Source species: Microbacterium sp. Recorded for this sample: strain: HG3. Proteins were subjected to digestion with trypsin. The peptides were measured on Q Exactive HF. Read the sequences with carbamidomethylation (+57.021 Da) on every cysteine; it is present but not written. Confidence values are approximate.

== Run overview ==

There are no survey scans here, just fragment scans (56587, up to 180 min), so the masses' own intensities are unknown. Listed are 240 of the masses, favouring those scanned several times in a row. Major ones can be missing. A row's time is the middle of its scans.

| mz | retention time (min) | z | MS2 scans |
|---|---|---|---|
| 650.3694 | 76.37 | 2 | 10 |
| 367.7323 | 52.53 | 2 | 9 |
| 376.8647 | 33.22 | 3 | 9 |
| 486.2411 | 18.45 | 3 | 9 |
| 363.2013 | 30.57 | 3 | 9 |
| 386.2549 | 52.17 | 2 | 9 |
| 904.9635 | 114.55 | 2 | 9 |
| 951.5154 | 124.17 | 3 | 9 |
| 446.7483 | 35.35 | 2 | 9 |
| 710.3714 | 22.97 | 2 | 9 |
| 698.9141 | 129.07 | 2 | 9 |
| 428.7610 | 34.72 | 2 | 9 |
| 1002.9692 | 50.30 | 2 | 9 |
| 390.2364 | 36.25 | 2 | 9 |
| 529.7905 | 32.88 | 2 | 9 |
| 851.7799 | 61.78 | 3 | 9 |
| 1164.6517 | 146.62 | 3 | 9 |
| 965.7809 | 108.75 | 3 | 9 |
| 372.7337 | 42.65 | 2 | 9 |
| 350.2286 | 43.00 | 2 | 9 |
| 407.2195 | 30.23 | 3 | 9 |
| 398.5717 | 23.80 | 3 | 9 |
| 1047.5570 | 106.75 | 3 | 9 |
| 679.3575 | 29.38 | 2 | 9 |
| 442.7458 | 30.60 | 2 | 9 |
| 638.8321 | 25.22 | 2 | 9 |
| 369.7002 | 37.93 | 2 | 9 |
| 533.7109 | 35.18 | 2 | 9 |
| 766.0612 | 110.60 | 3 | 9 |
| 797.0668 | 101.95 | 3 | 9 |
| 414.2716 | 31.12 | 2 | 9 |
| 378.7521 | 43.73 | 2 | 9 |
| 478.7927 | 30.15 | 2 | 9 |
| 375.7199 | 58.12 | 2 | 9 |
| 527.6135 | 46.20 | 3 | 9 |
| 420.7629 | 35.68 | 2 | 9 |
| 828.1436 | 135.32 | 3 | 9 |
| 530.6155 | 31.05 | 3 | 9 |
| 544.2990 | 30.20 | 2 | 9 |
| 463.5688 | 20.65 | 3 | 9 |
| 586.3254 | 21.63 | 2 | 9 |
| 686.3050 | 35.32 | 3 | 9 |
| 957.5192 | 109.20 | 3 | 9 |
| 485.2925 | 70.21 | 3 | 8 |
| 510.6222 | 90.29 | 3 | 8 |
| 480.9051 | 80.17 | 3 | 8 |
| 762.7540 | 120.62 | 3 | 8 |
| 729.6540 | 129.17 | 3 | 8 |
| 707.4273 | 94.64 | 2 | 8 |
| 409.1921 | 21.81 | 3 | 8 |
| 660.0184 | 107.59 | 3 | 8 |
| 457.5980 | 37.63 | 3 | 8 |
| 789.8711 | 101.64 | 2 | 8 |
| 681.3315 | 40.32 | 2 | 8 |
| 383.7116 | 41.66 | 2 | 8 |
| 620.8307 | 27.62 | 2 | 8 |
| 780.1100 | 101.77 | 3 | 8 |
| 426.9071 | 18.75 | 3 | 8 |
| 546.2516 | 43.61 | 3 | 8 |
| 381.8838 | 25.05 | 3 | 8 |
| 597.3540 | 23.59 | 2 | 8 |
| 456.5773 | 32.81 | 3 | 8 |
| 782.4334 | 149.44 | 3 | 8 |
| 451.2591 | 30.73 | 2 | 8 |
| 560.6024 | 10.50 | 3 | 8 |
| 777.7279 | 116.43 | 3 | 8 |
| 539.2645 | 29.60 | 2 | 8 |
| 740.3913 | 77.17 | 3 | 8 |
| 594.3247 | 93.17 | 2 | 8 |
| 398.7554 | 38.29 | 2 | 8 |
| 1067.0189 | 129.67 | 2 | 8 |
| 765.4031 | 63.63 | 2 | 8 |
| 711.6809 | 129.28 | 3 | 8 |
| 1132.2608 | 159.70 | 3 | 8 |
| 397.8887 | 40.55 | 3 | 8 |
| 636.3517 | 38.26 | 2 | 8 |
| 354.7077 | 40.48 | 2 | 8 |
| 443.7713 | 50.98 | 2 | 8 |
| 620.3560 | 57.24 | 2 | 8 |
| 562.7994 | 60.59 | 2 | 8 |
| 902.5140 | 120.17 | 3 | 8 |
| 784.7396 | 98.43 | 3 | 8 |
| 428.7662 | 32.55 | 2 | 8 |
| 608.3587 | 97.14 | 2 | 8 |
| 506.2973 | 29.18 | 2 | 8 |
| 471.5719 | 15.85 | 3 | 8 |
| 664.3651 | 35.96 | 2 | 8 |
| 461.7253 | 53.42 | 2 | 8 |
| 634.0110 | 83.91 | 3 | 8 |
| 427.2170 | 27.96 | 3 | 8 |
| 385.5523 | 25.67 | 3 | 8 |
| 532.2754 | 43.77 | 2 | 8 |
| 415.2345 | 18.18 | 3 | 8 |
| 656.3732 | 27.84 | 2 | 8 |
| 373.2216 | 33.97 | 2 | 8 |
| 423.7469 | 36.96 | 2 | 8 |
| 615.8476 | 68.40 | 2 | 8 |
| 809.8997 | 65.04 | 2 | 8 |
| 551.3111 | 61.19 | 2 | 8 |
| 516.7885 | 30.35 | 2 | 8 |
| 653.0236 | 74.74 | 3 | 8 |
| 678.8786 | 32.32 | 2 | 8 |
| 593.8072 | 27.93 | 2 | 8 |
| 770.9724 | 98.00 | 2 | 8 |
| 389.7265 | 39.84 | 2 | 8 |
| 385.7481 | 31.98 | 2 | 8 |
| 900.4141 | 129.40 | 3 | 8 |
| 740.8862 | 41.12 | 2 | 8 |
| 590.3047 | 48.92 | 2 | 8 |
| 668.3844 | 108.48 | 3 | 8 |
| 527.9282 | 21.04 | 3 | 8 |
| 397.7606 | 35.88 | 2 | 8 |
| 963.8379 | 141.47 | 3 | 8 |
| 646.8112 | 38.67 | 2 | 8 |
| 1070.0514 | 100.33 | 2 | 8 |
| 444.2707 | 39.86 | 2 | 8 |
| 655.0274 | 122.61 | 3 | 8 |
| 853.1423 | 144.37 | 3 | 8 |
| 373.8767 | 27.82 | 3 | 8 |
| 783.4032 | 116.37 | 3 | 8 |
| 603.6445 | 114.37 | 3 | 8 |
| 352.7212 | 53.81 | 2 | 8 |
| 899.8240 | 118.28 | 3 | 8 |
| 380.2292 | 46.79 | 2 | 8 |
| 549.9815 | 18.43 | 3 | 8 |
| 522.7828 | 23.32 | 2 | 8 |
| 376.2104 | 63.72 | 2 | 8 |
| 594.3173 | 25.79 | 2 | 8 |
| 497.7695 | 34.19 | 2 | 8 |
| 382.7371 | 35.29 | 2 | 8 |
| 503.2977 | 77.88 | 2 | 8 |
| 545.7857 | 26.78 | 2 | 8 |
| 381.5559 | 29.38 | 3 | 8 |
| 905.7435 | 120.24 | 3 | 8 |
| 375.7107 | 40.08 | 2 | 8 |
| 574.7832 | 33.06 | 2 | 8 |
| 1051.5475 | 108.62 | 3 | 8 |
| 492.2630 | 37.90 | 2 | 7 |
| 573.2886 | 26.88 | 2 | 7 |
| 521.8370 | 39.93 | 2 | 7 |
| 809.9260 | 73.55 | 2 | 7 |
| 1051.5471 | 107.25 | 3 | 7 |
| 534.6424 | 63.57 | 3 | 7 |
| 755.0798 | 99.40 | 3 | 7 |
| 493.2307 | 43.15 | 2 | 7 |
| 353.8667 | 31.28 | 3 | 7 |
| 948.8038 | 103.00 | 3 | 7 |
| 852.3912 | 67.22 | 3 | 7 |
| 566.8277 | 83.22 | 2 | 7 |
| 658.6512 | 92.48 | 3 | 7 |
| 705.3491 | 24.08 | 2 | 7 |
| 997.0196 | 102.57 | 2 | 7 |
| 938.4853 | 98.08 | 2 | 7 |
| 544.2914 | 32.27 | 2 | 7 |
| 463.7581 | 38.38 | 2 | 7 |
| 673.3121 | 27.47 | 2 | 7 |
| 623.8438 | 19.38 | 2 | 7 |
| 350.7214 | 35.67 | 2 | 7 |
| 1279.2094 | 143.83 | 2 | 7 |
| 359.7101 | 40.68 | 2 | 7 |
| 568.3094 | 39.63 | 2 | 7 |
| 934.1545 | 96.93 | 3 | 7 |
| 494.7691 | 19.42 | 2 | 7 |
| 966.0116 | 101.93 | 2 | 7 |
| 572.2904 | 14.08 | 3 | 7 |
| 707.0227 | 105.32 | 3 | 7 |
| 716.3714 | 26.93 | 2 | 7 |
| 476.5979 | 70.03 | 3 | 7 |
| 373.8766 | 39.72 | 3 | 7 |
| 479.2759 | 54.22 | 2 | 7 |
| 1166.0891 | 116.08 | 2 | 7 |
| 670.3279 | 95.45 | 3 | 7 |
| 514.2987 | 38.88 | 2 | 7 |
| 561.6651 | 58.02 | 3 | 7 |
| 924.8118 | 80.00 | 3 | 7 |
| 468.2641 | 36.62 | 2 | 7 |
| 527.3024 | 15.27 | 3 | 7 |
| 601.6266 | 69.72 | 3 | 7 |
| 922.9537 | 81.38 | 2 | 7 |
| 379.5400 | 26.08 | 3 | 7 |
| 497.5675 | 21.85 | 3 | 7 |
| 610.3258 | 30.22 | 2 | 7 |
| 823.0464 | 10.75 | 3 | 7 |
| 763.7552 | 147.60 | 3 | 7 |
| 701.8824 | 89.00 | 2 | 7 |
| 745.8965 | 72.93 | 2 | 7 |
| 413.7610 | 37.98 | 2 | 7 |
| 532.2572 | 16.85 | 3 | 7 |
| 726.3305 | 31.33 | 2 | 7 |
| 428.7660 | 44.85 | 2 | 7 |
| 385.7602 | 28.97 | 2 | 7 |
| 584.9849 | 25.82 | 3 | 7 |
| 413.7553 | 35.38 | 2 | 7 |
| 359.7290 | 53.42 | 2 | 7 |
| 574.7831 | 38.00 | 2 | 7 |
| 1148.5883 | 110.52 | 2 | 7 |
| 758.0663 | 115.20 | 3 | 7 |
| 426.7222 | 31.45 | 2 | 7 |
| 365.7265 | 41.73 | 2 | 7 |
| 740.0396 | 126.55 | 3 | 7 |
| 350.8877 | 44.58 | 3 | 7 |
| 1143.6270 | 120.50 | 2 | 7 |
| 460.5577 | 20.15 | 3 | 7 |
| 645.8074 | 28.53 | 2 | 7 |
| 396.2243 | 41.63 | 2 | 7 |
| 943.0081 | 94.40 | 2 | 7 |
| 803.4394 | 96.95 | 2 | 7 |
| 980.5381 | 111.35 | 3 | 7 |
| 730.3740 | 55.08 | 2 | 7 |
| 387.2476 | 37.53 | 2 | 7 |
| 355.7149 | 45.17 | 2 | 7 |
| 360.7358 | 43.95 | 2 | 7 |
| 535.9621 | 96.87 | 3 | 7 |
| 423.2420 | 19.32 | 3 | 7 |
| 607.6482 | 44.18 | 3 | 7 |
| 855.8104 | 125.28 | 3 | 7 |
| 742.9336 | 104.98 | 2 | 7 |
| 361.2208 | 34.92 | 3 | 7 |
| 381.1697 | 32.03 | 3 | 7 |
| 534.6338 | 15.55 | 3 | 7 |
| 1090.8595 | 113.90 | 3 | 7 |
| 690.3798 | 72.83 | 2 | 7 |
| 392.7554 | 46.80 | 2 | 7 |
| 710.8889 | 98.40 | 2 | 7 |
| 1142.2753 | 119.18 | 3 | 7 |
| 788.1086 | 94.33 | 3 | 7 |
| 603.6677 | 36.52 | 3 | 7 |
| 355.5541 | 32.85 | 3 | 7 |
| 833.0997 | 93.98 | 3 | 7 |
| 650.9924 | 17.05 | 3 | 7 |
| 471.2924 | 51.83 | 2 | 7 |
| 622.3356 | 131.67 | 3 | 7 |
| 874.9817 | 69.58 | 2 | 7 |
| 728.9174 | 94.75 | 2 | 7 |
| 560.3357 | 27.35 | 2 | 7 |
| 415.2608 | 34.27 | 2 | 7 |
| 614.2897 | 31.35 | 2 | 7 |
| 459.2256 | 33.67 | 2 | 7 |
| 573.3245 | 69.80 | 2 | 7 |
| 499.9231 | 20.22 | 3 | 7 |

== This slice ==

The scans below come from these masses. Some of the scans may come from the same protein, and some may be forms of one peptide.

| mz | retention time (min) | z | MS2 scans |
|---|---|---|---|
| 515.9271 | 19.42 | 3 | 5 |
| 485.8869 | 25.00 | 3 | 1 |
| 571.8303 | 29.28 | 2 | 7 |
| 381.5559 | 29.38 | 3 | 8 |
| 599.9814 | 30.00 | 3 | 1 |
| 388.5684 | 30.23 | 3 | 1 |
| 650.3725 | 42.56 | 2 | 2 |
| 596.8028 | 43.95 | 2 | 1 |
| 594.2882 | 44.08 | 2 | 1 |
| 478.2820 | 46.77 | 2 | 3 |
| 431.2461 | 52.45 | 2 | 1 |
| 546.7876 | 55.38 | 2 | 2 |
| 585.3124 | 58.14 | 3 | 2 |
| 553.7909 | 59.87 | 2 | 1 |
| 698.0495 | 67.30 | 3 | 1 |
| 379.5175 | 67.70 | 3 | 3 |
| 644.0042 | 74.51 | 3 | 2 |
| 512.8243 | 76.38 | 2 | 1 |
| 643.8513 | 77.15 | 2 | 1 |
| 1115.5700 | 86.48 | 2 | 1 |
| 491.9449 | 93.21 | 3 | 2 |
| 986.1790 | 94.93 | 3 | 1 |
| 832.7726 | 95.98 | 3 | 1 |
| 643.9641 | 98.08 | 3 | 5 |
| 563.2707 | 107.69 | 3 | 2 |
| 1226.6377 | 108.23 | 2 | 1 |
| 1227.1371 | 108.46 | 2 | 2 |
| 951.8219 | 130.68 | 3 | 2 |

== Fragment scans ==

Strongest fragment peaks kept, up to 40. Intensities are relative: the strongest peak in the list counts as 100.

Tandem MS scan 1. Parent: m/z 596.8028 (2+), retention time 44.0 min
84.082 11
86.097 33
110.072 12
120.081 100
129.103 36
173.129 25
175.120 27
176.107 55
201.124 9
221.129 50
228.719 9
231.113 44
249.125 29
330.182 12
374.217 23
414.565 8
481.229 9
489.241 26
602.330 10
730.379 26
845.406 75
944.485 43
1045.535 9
Candidates, best first: {"FTVDQIDQAR": "99%"}
Assigned peaks: Imm-L/I = 86.10; Imm-F = 120.08; internal-TV-CO = 173.13; y1 = 175.12; internal-TV = 201.12; a2 = 221.13; b2-H2O = 231.11; b2 = 249.13; b3-H2O = 330.18; y3 = 374.22; y4 = 489.24; y5 = 602.33; y8 = 944.49; y9 = 1045.54

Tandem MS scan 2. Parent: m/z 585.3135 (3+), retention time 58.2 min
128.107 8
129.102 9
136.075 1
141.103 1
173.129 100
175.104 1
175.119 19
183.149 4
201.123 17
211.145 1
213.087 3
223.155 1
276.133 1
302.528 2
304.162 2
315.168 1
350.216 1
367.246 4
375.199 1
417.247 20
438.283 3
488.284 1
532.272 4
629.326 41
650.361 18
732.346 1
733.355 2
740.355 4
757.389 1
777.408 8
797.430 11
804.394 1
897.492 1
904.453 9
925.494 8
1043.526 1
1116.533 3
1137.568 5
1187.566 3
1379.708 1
Candidates, best first: {"TVPLRAPDFQPDLER": "99%"}
Assigned peaks: a2 = 173.13; y1 = 175.12; internal-PL-CO = 183.15; b2 = 201.12; internal-PL = 211.15; internal-PD = 213.09; internal-FQ = 276.13; y2 = 304.16; y5²⁺ = 315.17; internal-PLR = 367.25; y3 = 417.25; internal-PLRA = 438.28; y4 = 532.27; y5 = 629.33; internal-PLRAPD = 650.36; y6-NH3 = 740.36; y6 = 757.39; y13²⁺ = 777.41; y7 = 904.45; y9 = 1116.53; y10 = 1187.57

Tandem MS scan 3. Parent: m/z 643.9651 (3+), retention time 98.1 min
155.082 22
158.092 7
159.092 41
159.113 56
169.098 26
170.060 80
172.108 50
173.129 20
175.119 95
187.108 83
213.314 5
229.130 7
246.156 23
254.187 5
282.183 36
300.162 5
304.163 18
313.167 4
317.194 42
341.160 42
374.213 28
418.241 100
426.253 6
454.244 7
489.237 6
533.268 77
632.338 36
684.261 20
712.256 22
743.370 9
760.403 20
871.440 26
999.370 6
Candidates, best first: no peptide assigned

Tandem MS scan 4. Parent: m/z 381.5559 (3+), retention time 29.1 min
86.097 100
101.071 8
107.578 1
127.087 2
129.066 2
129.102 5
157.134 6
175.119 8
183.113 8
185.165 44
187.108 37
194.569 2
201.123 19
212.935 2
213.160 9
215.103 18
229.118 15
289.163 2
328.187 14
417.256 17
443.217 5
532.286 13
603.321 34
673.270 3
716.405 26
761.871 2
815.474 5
Candidates, best first: {"VLDVLADKNR": "99%"}
Assigned peaks: Imm-L/I = 86.10; y1 = 175.12; a2 = 185.17; internal-DV-CO = 187.11; internal-LD-CO = 201.12; b2 = 213.16; internal-DV = 215.10; internal-LD = 229.12; y2 = 289.16; b3 = 328.19; y3 = 417.26; y4 = 532.29; y5 = 603.32; y6 = 716.41; y7 = 815.47

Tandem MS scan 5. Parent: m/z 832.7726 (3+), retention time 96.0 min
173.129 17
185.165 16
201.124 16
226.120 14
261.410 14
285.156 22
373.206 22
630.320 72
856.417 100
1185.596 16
Candidates, best first: {"FDITGPVVVGQVVSLEPEPQSNGK": "60%"}
Assigned peaks: internal-SL-CO = 173.13; internal-SL = 201.12; internal-PQ = 226.12; internal-VGQ = 285.16; y6 = 630.32; y8 = 856.42; y11 = 1185.60

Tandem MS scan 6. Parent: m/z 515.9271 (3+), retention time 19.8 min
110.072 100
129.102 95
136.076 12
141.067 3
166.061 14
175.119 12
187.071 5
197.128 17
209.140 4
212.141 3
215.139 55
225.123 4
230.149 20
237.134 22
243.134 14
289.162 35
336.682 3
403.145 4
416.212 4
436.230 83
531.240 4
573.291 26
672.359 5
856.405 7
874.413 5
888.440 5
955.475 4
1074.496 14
Candidates, best first: {"ELTKGETDVHFGGR": "99%"}
Assigned peaks: Imm-H = 110.07; y1 = 175.12; internal-GE = 187.07; internal-VH-CO = 209.14; internal-TK-H2O = 212.14; a2 = 215.14; b2-H2O = 225.12; internal-TK = 230.15; internal-VH = 237.13; b2 = 243.13; y3 = 289.16; y6²⁺ = 336.68; internal-GETD = 403.15; internal-TKGE = 416.21; y4 = 436.23; y5 = 573.29; y6 = 672.36; b8-H2O = 856.41; b8 = 874.41; y8 = 888.44; b9-H2O = 955.48; y10 = 1074.50

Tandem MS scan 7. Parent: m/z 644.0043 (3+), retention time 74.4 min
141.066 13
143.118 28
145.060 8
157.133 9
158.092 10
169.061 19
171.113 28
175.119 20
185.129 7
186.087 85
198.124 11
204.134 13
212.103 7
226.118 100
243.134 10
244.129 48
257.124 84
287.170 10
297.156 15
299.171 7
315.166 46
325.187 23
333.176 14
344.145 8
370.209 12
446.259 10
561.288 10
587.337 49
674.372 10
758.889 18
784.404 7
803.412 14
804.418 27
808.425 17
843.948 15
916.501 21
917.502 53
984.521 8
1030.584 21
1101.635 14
Candidates, best first: {"GSVAVDDIATTVVDAANRR": "90%"}
Assigned peaks: b2 = 145.06; y1-NH3 = 158.09; y1 = 175.12; b3-H2O = 226.12; b3 = 244.13; a4 = 287.17; b4-H2O = 297.16; b4 = 315.17; internal-DDI = 344.15; y5 = 587.34; y14²⁺ = 758.89; y7-NH3 = 784.40; y15²⁺ = 808.43; y16²⁺ = 843.95; y9-NH3 = 984.52
Further peaks fit a co-eluting peptide: ANALLELDIEGK, 2+, precursor 643.35. Ions: b2 = 186.09; y2 = 204.13; b3 = 257.12; y3 = 333.18; b4 = 370.21; y4 = 446.26; y5 = 561.29; y6 = 674.37; y7 = 803.41; y8 = 916.50

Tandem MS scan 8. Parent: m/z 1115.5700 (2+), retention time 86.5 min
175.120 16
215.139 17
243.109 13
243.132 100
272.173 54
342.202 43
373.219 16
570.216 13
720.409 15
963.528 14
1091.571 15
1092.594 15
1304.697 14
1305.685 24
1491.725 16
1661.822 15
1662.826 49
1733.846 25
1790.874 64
Candidates, best first: {"LEVVGAGNDANVELEYLATPR": "90%"}
Assigned peaks: y1 = 175.12; a2 = 215.14; internal-AGN = 243.11; b2 = 243.13; y2 = 272.17; b3 = 342.20; y3 = 373.22; y6 = 720.41; y9 = 1091.57; y11 = 1304.70; y15 = 1661.82

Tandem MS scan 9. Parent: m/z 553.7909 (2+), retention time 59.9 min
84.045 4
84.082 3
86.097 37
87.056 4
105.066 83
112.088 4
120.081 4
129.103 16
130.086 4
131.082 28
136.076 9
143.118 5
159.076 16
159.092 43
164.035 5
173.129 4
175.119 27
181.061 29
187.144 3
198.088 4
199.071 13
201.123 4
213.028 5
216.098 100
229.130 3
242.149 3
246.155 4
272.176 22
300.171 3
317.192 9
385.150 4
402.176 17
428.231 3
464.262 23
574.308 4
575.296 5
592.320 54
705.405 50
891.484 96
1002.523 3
Candidates, best first: {"SQWIQFAAR": "99%"}
Assigned peaks: Imm-Q-NH3 = 84.05; Imm-L/I = 86.10; Imm-R-NH3 = 112.09; Imm-F = 120.08; Imm-W = 159.09; y1 = 175.12; b2-H2O = 198.09; b2-NH3 = 199.07; b2 = 216.10; y2-NH3 = 229.13; internal-IQ = 242.15; y2 = 246.16; internal-WI-CO = 272.18; internal-WI = 300.17; y3 = 317.19; b3-NH3 = 385.15; b3 = 402.18; internal-QWI = 428.23; y4 = 464.26; y5-NH3 = 575.30; y5 = 592.32; y6 = 705.41; y7 = 891.48; y8-NH3 = 1002.52

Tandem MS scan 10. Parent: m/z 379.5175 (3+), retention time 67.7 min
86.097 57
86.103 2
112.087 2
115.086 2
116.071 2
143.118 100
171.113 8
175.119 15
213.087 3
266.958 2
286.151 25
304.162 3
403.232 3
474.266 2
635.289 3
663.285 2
Candidates, best first: {"REDLGDFER": "90%"}
Assigned peaks: Imm-L/I = 86.10; Imm-R-NH3 = 112.09; internal-LG-CO = 143.12; internal-LG = 171.11; y1 = 175.12; b2 = 286.15; y2 = 304.16

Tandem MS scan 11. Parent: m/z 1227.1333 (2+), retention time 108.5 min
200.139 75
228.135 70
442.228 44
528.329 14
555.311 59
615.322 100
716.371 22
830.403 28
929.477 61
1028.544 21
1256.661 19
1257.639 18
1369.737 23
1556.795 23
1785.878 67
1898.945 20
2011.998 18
Candidates, best first: {"NIVDLIN(deam)DGEIDIVVNTPSGGAAR": "45%"}
Assigned peaks: a2 = 200.14; b2 = 228.14; b4 = 442.23; b5 = 555.31; y7 = 615.32; y8 = 716.37; y9 = 830.40; y10 = 929.48; y11 = 1028.54; y13 = 1256.66; y14 = 1369.74; y18 = 1785.88; y19 = 1898.95; y20 = 2012.00

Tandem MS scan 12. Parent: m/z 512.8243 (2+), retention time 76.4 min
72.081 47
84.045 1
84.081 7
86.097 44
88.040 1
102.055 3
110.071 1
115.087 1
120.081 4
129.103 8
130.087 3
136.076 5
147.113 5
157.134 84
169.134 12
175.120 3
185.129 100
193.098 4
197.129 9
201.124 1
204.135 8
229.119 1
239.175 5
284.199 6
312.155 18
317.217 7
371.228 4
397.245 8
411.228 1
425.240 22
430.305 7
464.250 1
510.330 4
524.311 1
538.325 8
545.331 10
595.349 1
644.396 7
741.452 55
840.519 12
Candidates, best first: {"AIVPVDLLGK": "99%"}
Assigned peaks: Imm-V = 72.08; Imm-K-NH3 = 84.08; Imm-L/I = 86.10; Imm-D = 88.04; y1-H2O = 129.10; y1-NH3 = 130.09; y1 = 147.11; a2 = 157.13; internal-VP-CO = 169.13; b2 = 185.13; internal-VP = 197.13; internal-DL-CO = 201.12; y2 = 204.14; internal-DL = 229.12; b3 = 284.20; internal-PVD = 312.16; y3 = 317.22; y7²⁺ = 371.23; internal-VPVD = 411.23; internal-PVDL = 425.24; y4 = 430.31; internal-PVDLL = 538.33; y5 = 545.33; b6 = 595.35; y6 = 644.40; y7 = 741.45; y8 = 840.52

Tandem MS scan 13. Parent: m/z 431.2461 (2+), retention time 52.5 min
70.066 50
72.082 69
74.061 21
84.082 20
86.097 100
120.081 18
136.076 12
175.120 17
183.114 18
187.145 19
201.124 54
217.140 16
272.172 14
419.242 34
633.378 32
Candidates, best first: {"EVTLFPR": "95%"}
Assigned peaks: Imm-P = 70.07; Imm-V = 72.08; Imm-T = 74.06; Imm-L/I = 86.10; Imm-F = 120.08; y1 = 175.12; a2 = 201.12; y2 = 272.17; y3 = 419.24; y5 = 633.38

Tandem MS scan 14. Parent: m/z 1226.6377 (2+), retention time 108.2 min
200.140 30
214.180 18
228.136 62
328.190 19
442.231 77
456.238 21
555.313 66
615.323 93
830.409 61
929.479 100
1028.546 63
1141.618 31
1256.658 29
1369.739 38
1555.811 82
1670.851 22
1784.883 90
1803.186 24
Candidates, best first: {"NIVDLINDGEIDIVVNTPSGGAAR": "99%"}
Assigned peaks: a2 = 200.14; b2 = 228.14; b4 = 442.23; b5 = 555.31; y7 = 615.32; y9 = 830.41; y10 = 929.48; y11 = 1028.55; y12 = 1141.62; y13 = 1256.66; y14 = 1369.74; y16 = 1555.81; y17 = 1670.85; y18 = 1784.88

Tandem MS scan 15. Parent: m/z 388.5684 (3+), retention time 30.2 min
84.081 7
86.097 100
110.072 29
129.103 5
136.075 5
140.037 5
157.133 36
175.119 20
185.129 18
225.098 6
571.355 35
Candidates, best first: {"LAIASHPVLSR": "90%"}
Assigned peaks: Imm-L/I = 86.10; Imm-H = 110.07; a2 = 157.13; y1 = 175.12; b2 = 185.13; internal-SH = 225.10; y5 = 571.36

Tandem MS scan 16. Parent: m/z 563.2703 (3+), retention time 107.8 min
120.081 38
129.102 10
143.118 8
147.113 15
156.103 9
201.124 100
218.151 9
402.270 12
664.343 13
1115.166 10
Candidates, best first: unknown

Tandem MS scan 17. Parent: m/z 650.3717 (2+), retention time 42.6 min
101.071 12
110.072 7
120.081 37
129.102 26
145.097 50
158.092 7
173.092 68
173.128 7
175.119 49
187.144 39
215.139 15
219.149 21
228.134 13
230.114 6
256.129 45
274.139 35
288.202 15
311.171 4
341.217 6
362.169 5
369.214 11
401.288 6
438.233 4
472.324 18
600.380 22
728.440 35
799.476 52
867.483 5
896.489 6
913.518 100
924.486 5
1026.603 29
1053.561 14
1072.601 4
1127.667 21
Candidates, best first: {"TATLNAQQALIR": "99%"}
Assigned peaks: Imm-Q = 101.07; a2 = 145.10; y1-NH3 = 158.09; b2 = 173.09; y1 = 175.12; internal-TL-CO = 187.14; internal-TL = 215.14; internal-LN = 228.13; b3-H2O = 256.13; b3 = 274.14; y2 = 288.20; b4-H2O = 369.21; y3 = 401.29; y4 = 472.32; y5 = 600.38; y6 = 728.44; y7 = 799.48; y8-NH3 = 896.49; y8 = 913.52; y9 = 1026.60

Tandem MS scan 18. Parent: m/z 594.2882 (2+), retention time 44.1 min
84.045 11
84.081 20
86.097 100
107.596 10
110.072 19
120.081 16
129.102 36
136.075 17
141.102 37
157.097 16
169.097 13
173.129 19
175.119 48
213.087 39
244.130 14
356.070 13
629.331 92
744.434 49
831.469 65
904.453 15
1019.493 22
Against scan 2, this peptide measures about 566.36 Da lighter. The peaks in common include that scan's y1, y5 and y7.
Candidates, best first: {"APDFQPDLER": "90%"}
Assigned peaks: Imm-E-H2O = 84.05; Imm-L/I = 86.10; Imm-F = 120.08; a2 = 141.10; b2 = 169.10; y1 = 175.12; internal-PD = 213.09; y5 = 629.33; y7 = 904.45; y8 = 1019.49

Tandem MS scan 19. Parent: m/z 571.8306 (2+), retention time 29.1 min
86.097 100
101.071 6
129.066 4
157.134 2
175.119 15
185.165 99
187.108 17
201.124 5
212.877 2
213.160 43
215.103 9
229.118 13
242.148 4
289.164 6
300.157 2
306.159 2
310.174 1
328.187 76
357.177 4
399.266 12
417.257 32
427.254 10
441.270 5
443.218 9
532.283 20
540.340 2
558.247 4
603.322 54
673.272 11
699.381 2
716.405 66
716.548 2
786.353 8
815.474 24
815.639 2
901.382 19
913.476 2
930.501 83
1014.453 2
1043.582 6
Same neutral mass as scan 4, in a different charge state and at about the same time. The peaks in common include scan 4's b3, y1, y2, y3, y4, y5, y6 and y7.
Candidates, best first: {"VLDVLADKNR": "99%"}
Assigned peaks: Imm-L/I = 86.10; y1 = 175.12; a2 = 185.17; internal-DV-CO = 187.11; internal-LD-CO = 201.12; b2 = 213.16; internal-DV = 215.10; internal-LD = 229.12; y2 = 289.16; internal-LAD = 300.16; b3-H2O = 310.17; b3 = 328.19; y3 = 417.26; b4 = 427.25; internal-LDVL = 441.27; y4 = 532.28; b5 = 540.34; y5 = 603.32; y6-NH3 = 699.38; y6 = 716.41; y7 = 815.47; y8-NH3 = 913.48; y8 = 930.50; y9 = 1043.58
Further peaks fit a co-eluting peptide: GAIDIDDHMR, 2+, precursor 571.77. Ions: b2 = 129.07; b3 = 242.15; y2 = 306.16; b4 = 357.18; y3 = 443.22; y4 = 558.25; y5 = 673.27; y6 = 786.35; y7 = 901.38

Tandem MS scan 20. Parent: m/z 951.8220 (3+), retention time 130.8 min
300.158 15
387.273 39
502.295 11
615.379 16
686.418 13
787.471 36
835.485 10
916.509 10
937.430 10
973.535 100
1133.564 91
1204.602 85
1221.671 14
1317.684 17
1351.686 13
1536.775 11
Candidates, best first: {"LPNLFHLATDVEGELACGETALDLVR": "90%"}
Assigned peaks: internal-GEL = 300.16; y3 = 387.27; y4 = 502.30; y5 = 615.38; y6 = 686.42; y7 = 787.47; b7 = 835.49; y8 = 916.51; y9 = 973.54; y10 = 1133.56; y11 = 1204.60; b11 = 1221.67; y12 = 1317.68; b14 = 1536.78

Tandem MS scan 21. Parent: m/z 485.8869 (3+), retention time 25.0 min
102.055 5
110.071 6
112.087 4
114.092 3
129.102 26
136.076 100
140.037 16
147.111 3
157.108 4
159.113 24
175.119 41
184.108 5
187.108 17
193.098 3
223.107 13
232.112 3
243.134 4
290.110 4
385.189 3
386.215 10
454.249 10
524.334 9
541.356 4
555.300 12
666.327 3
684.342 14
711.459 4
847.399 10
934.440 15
Candidates, best first: {"DGYSVSYETAAHR": "99%"}
Assigned peaks: Imm-E = 102.06; Imm-H = 110.07; Imm-R-NH3 = 112.09; Imm-Y = 136.08; y1-H2O = 157.11; internal-SV-CO = 159.11; y1 = 175.12; internal-SV = 187.11; y4 = 454.25; y5 = 555.30; y6-H2O = 666.33; y6 = 684.34; y7 = 847.40; y8 = 934.44

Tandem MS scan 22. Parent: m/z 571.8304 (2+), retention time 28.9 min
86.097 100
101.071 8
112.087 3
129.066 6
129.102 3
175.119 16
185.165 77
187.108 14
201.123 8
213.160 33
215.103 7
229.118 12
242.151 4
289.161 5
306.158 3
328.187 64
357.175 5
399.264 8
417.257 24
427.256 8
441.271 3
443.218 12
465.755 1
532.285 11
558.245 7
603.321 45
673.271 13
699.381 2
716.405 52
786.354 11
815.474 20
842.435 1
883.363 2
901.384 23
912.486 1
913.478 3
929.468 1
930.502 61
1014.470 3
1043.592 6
The same neutral mass as scan 4, in a different charge state and at about the same time. Recurring here: scan 4's b3, y1, y2, y3, y4, y5, y6 and y7.
Candidates, best first: {"VLDVLADKNR": "99%"}
Assigned peaks: Imm-L/I = 86.10; Imm-R-NH3 = 112.09; y1 = 175.12; a2 = 185.17; internal-DV-CO = 187.11; internal-LD-CO = 201.12; b2 = 213.16; internal-DV = 215.10; internal-LD = 229.12; y2 = 289.16; b3 = 328.19; y3 = 417.26; b4 = 427.26; internal-LDVL = 441.27; y8²⁺ = 465.76; y4 = 532.29; y5 = 603.32; y6-NH3 = 699.38; y6 = 716.41; y7 = 815.47; y8-H2O = 912.49; y8-NH3 = 913.48; y8 = 930.50; y9 = 1043.59
Further peaks fit a co-eluting peptide: GAIDIDDHMR, 2+, precursor 571.77. Ions: b2 = 129.07; b3 = 242.15; y2 = 306.16; b4 = 357.18; y3 = 443.22; y4 = 558.25; y5 = 673.27; y6 = 786.35; y7 = 901.38; y8 = 1014.47

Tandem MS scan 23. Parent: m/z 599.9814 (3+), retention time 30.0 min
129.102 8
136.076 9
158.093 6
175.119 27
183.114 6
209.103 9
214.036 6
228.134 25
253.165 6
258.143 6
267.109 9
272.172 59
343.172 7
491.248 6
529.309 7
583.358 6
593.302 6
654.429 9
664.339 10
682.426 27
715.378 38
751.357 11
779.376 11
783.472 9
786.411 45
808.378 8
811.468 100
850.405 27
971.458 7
Candidates, best first: {"LRELAVEHADAAM(ox)LSR": "99%"}
Assigned peaks: y1-NH3 = 158.09; y1 = 175.12; internal-HA = 209.10; b2-NH3 = 253.17; internal-EH = 267.11; y5-CH4SO = 529.31; b5 = 583.36; y5 = 593.30; a6 = 654.43; y6 = 664.34; b6 = 682.43; y7-CH4SO = 715.38; y7 = 779.38; a7 = 783.47; y8-CH4SO = 786.41; b7 = 811.47; y8 = 850.41

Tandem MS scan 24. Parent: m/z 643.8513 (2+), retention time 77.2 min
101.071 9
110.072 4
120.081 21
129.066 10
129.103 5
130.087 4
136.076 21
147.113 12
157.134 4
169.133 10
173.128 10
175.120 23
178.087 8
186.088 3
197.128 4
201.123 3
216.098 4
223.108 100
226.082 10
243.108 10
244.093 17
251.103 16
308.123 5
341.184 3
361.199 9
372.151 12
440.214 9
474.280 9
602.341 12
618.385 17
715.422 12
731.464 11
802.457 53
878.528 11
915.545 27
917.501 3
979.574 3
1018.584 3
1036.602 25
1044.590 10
Candidates, best first: {"GANELSIQLWR": "90%"}
Assigned peaks: a2 = 101.07; b2 = 129.07; y1 = 175.12; b3-NH3 = 226.08; b3 = 243.11; y2 = 361.20; b4 = 372.15; y3 = 474.28; y4 = 602.34; y5 = 715.42; y6 = 802.46; y7 = 915.55; y8 = 1044.59

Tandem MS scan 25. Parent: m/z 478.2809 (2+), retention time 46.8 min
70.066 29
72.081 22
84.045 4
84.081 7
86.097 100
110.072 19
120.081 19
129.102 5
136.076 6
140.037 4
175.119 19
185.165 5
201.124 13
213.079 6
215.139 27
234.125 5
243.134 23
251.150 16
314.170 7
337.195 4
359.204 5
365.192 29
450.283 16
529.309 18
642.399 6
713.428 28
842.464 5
Candidates, best first: {"IEALGLPSR": "99%"}
Assigned peaks: Imm-P = 70.07; Imm-E-H2O = 84.05; Imm-L/I = 86.10; y1 = 175.12; a2 = 215.14; b2 = 243.13; b3 = 314.17; y3 = 359.20; y5 = 529.31; y6 = 642.40; y7 = 713.43; y8 = 842.46

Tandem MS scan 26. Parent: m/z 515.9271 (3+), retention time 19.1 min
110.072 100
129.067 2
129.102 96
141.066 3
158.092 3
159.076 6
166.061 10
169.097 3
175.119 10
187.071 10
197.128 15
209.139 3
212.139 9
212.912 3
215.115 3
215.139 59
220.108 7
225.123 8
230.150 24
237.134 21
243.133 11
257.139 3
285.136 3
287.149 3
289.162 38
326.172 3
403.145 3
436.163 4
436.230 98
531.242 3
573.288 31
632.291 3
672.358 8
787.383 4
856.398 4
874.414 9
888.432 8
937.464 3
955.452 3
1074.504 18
Same precursor as scan 6. Recurring here: scan 6's b8, y1, y3, y4, y5, y6, y8 and y10.
Candidates, best first: {"ELTKGETDVHFGGR": "99%"}
Assigned peaks: Imm-H = 110.07; y1-NH3 = 158.09; internal-GE-CO = 159.08; y1 = 175.12; internal-GE = 187.07; internal-VH-CO = 209.14; internal-TK-H2O = 212.14; y2-NH3 = 215.12; a2 = 215.14; b2-H2O = 225.12; internal-TK = 230.15; internal-VH = 237.13; b2 = 243.13; internal-HF-CO = 257.14; internal-HF = 285.14; y5²⁺ = 287.15; y3 = 289.16; b3-H2O = 326.17; internal-GETD = 403.15; y4 = 436.23; y5 = 573.29; y6 = 672.36; y7 = 787.38; b8-H2O = 856.40; b8 = 874.41; y8 = 888.43; y10 = 1074.50

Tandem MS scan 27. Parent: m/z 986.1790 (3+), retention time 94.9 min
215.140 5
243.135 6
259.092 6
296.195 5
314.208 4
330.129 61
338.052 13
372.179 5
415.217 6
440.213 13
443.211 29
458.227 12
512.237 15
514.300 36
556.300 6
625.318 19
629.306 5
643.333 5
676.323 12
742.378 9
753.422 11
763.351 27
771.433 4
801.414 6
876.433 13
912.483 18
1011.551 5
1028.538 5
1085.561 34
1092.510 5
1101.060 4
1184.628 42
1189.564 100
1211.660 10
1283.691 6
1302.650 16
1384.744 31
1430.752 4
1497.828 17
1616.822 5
Candidates, best first: not identified
Some peaks fit a peptide that may have been co-isolated: AEEILSLVGLEGQGEKLPSELSGGMQQR, 3+, precursor 985.84. Ions: b3 = 330.13; b4 = 443.21; b5 = 556.30; b6 = 643.33; y6 = 676.32; y7 = 763.35; y8 = 876.43; y10 = 1092.51; y11 = 1189.56; b12 = 1211.66; y12 = 1302.65

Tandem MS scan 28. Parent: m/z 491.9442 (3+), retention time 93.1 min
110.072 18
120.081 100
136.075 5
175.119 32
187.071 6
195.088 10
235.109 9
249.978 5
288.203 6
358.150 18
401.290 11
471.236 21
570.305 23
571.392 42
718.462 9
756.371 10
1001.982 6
Candidates, best first: {"HGYLVADFGLLLR": "99%"}
Assigned peaks: Imm-H = 110.07; Imm-F = 120.08; Imm-Y = 136.08; y1 = 175.12; internal-AD = 187.07; b2 = 195.09; y2 = 288.20; b3 = 358.15; y3 = 401.29; b4 = 471.24; b5 = 570.31; y5 = 571.39; y6 = 718.46; b7 = 756.37

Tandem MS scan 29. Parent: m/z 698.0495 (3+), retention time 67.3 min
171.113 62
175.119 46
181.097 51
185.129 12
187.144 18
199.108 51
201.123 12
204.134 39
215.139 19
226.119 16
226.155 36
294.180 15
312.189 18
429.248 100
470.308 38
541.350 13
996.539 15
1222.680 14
Candidates, best first: {"PTIVVDVM(ox)PKPELLDPQGK": "90%"}
Assigned peaks: a2 = 171.11; b2-H2O = 181.10; internal-TI-CO = 187.14; b2 = 199.11; y2 = 204.13; internal-TI = 215.14; internal-PQ = 226.12; internal-PK = 226.16; b3-H2O = 294.18; b3 = 312.19; y4 = 429.25; y9 = 996.54

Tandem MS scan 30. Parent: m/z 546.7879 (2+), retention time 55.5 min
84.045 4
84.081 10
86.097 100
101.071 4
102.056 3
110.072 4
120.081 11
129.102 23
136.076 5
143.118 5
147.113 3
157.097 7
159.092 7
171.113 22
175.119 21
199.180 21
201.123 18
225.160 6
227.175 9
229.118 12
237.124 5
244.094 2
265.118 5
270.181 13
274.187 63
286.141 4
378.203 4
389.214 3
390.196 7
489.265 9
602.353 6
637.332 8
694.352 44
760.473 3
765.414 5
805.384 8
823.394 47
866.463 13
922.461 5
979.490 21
Candidates, best first: {"LGVEGFTDVR": "99%"}
Assigned peaks: Imm-E-H2O = 84.05; Imm-L/I = 86.10; Imm-E = 102.06; Imm-F = 120.08; internal-GV-CO = 129.10; a2 = 143.12; internal-GV = 157.10; b2 = 171.11; y1 = 175.12; internal-VE-CO = 201.12; internal-VE = 229.12; b3 = 270.18; y2 = 274.19; internal-GVE = 286.14; y3 = 389.21; y5 = 637.33; y6 = 694.35; y7-H2O = 805.38; y7 = 823.39; y8 = 922.46; y9 = 979.49
Further peaks fit a co-eluting peptide: LLTYIVGADK, 2+, precursor 546.82. Ions: y1 = 147.11; b2 = 227.18; y4 = 390.20; y5 = 489.27; y6 = 602.35; y7 = 765.41; y8 = 866.46

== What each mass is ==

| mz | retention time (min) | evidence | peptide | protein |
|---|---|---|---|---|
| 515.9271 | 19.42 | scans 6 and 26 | ELTKGETDVHFGGR | - |
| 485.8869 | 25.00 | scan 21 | DGYSVSYETAAHR | - |
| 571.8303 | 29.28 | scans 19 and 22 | VLDVLADKNR | - |
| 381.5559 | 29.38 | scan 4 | VLDVLADKNR | - |
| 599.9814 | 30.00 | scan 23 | LRELAVEHADAAM(ox)LSR | purB |
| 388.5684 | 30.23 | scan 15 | LAIASHPVLSR | - |
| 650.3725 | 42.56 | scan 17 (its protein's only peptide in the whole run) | TATLNAQQALIR | uvrC (rests on one peptide) |
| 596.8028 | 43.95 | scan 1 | FTVDQIDQAR | - |
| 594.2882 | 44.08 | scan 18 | APDFQPDLER | Aminotransferase (A0A4Y4B7R7) |
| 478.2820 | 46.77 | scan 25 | IEALGLPSR | - |
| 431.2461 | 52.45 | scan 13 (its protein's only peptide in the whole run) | EVTLFPR | aspS (rests on one peptide) |
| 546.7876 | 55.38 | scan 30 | LGVEGFTDVR | purS |
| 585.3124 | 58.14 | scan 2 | TVPLRAPDFQPDLER | Aminotransferase (A0A4Y4B7R7) |
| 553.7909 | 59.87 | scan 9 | SQWIQFAAR | flgN |
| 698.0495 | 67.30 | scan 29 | PTIVVDVM(ox)PKPELLDPQGK | purS |
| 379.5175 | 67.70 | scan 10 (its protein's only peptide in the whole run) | REDLGDFER | CN hydrolase domain-containing protein (A0A4Y3QP46) (rests on one peptide) |
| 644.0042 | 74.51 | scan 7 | GSVAVDDIATTVVDAANRR | - |
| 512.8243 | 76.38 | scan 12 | AIVPVDLLGK | - |
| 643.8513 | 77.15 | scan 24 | GANELSIQLWR | flgN |
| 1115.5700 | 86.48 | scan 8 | LEVVGAGNDANVELEYLATPR | PH domain-containing protein (A0AAD3X2H9) |
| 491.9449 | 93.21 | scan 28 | HGYLVADFGLLLR | PH domain-containing protein (A0AAD3X2H9) |
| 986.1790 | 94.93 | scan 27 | no label | - |
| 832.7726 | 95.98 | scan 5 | FDITGPVVVGQVVSLEPEPQSNGK (uncertain) | - |
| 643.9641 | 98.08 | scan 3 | no label | - |
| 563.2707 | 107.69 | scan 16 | no label | - |
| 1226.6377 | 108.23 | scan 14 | NIVDLINDGEIDIVVNTPSGGAAR | - |
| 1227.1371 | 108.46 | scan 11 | NIVDLIN(deam)DGEIDIVVNTPSGGAAR (only a guess) | - |
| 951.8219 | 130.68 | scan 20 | LPNLFHLATDVEGELACGETALDLVR | - |

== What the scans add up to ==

- Scans 2 and 18: 2 peptides of Aminotransferase (MLI01_17240, A0A4Y4B7R7, Microbacterium maritypicum). These scans cover residues 162-176 of its 411 residues.
- Scans 8 and 28: 2 peptides of PH domain-containing protein (F6W70_12515, A0AAD3X2H9, Microbacterium maritypicum). These scans cover residues 165-185 and 459-471 of its 681 residues.
- Scans 9 and 24: 2 peptides of Flagellar export chaperone FlgN (flgN, A0AAJ5VCZ5, Microbacterium maritypicum). These scans cover residues 2-12 and 36-44 of its 160 residues.
- Scans 29 and 30: 2 peptides of Phosphoribosylformylglycinamidine synthase subunit PurS (purS, A0ACD4B7E5, Microbacterium maritypicum). These scans cover residues 2-20 and 29-38 of its 82 residues.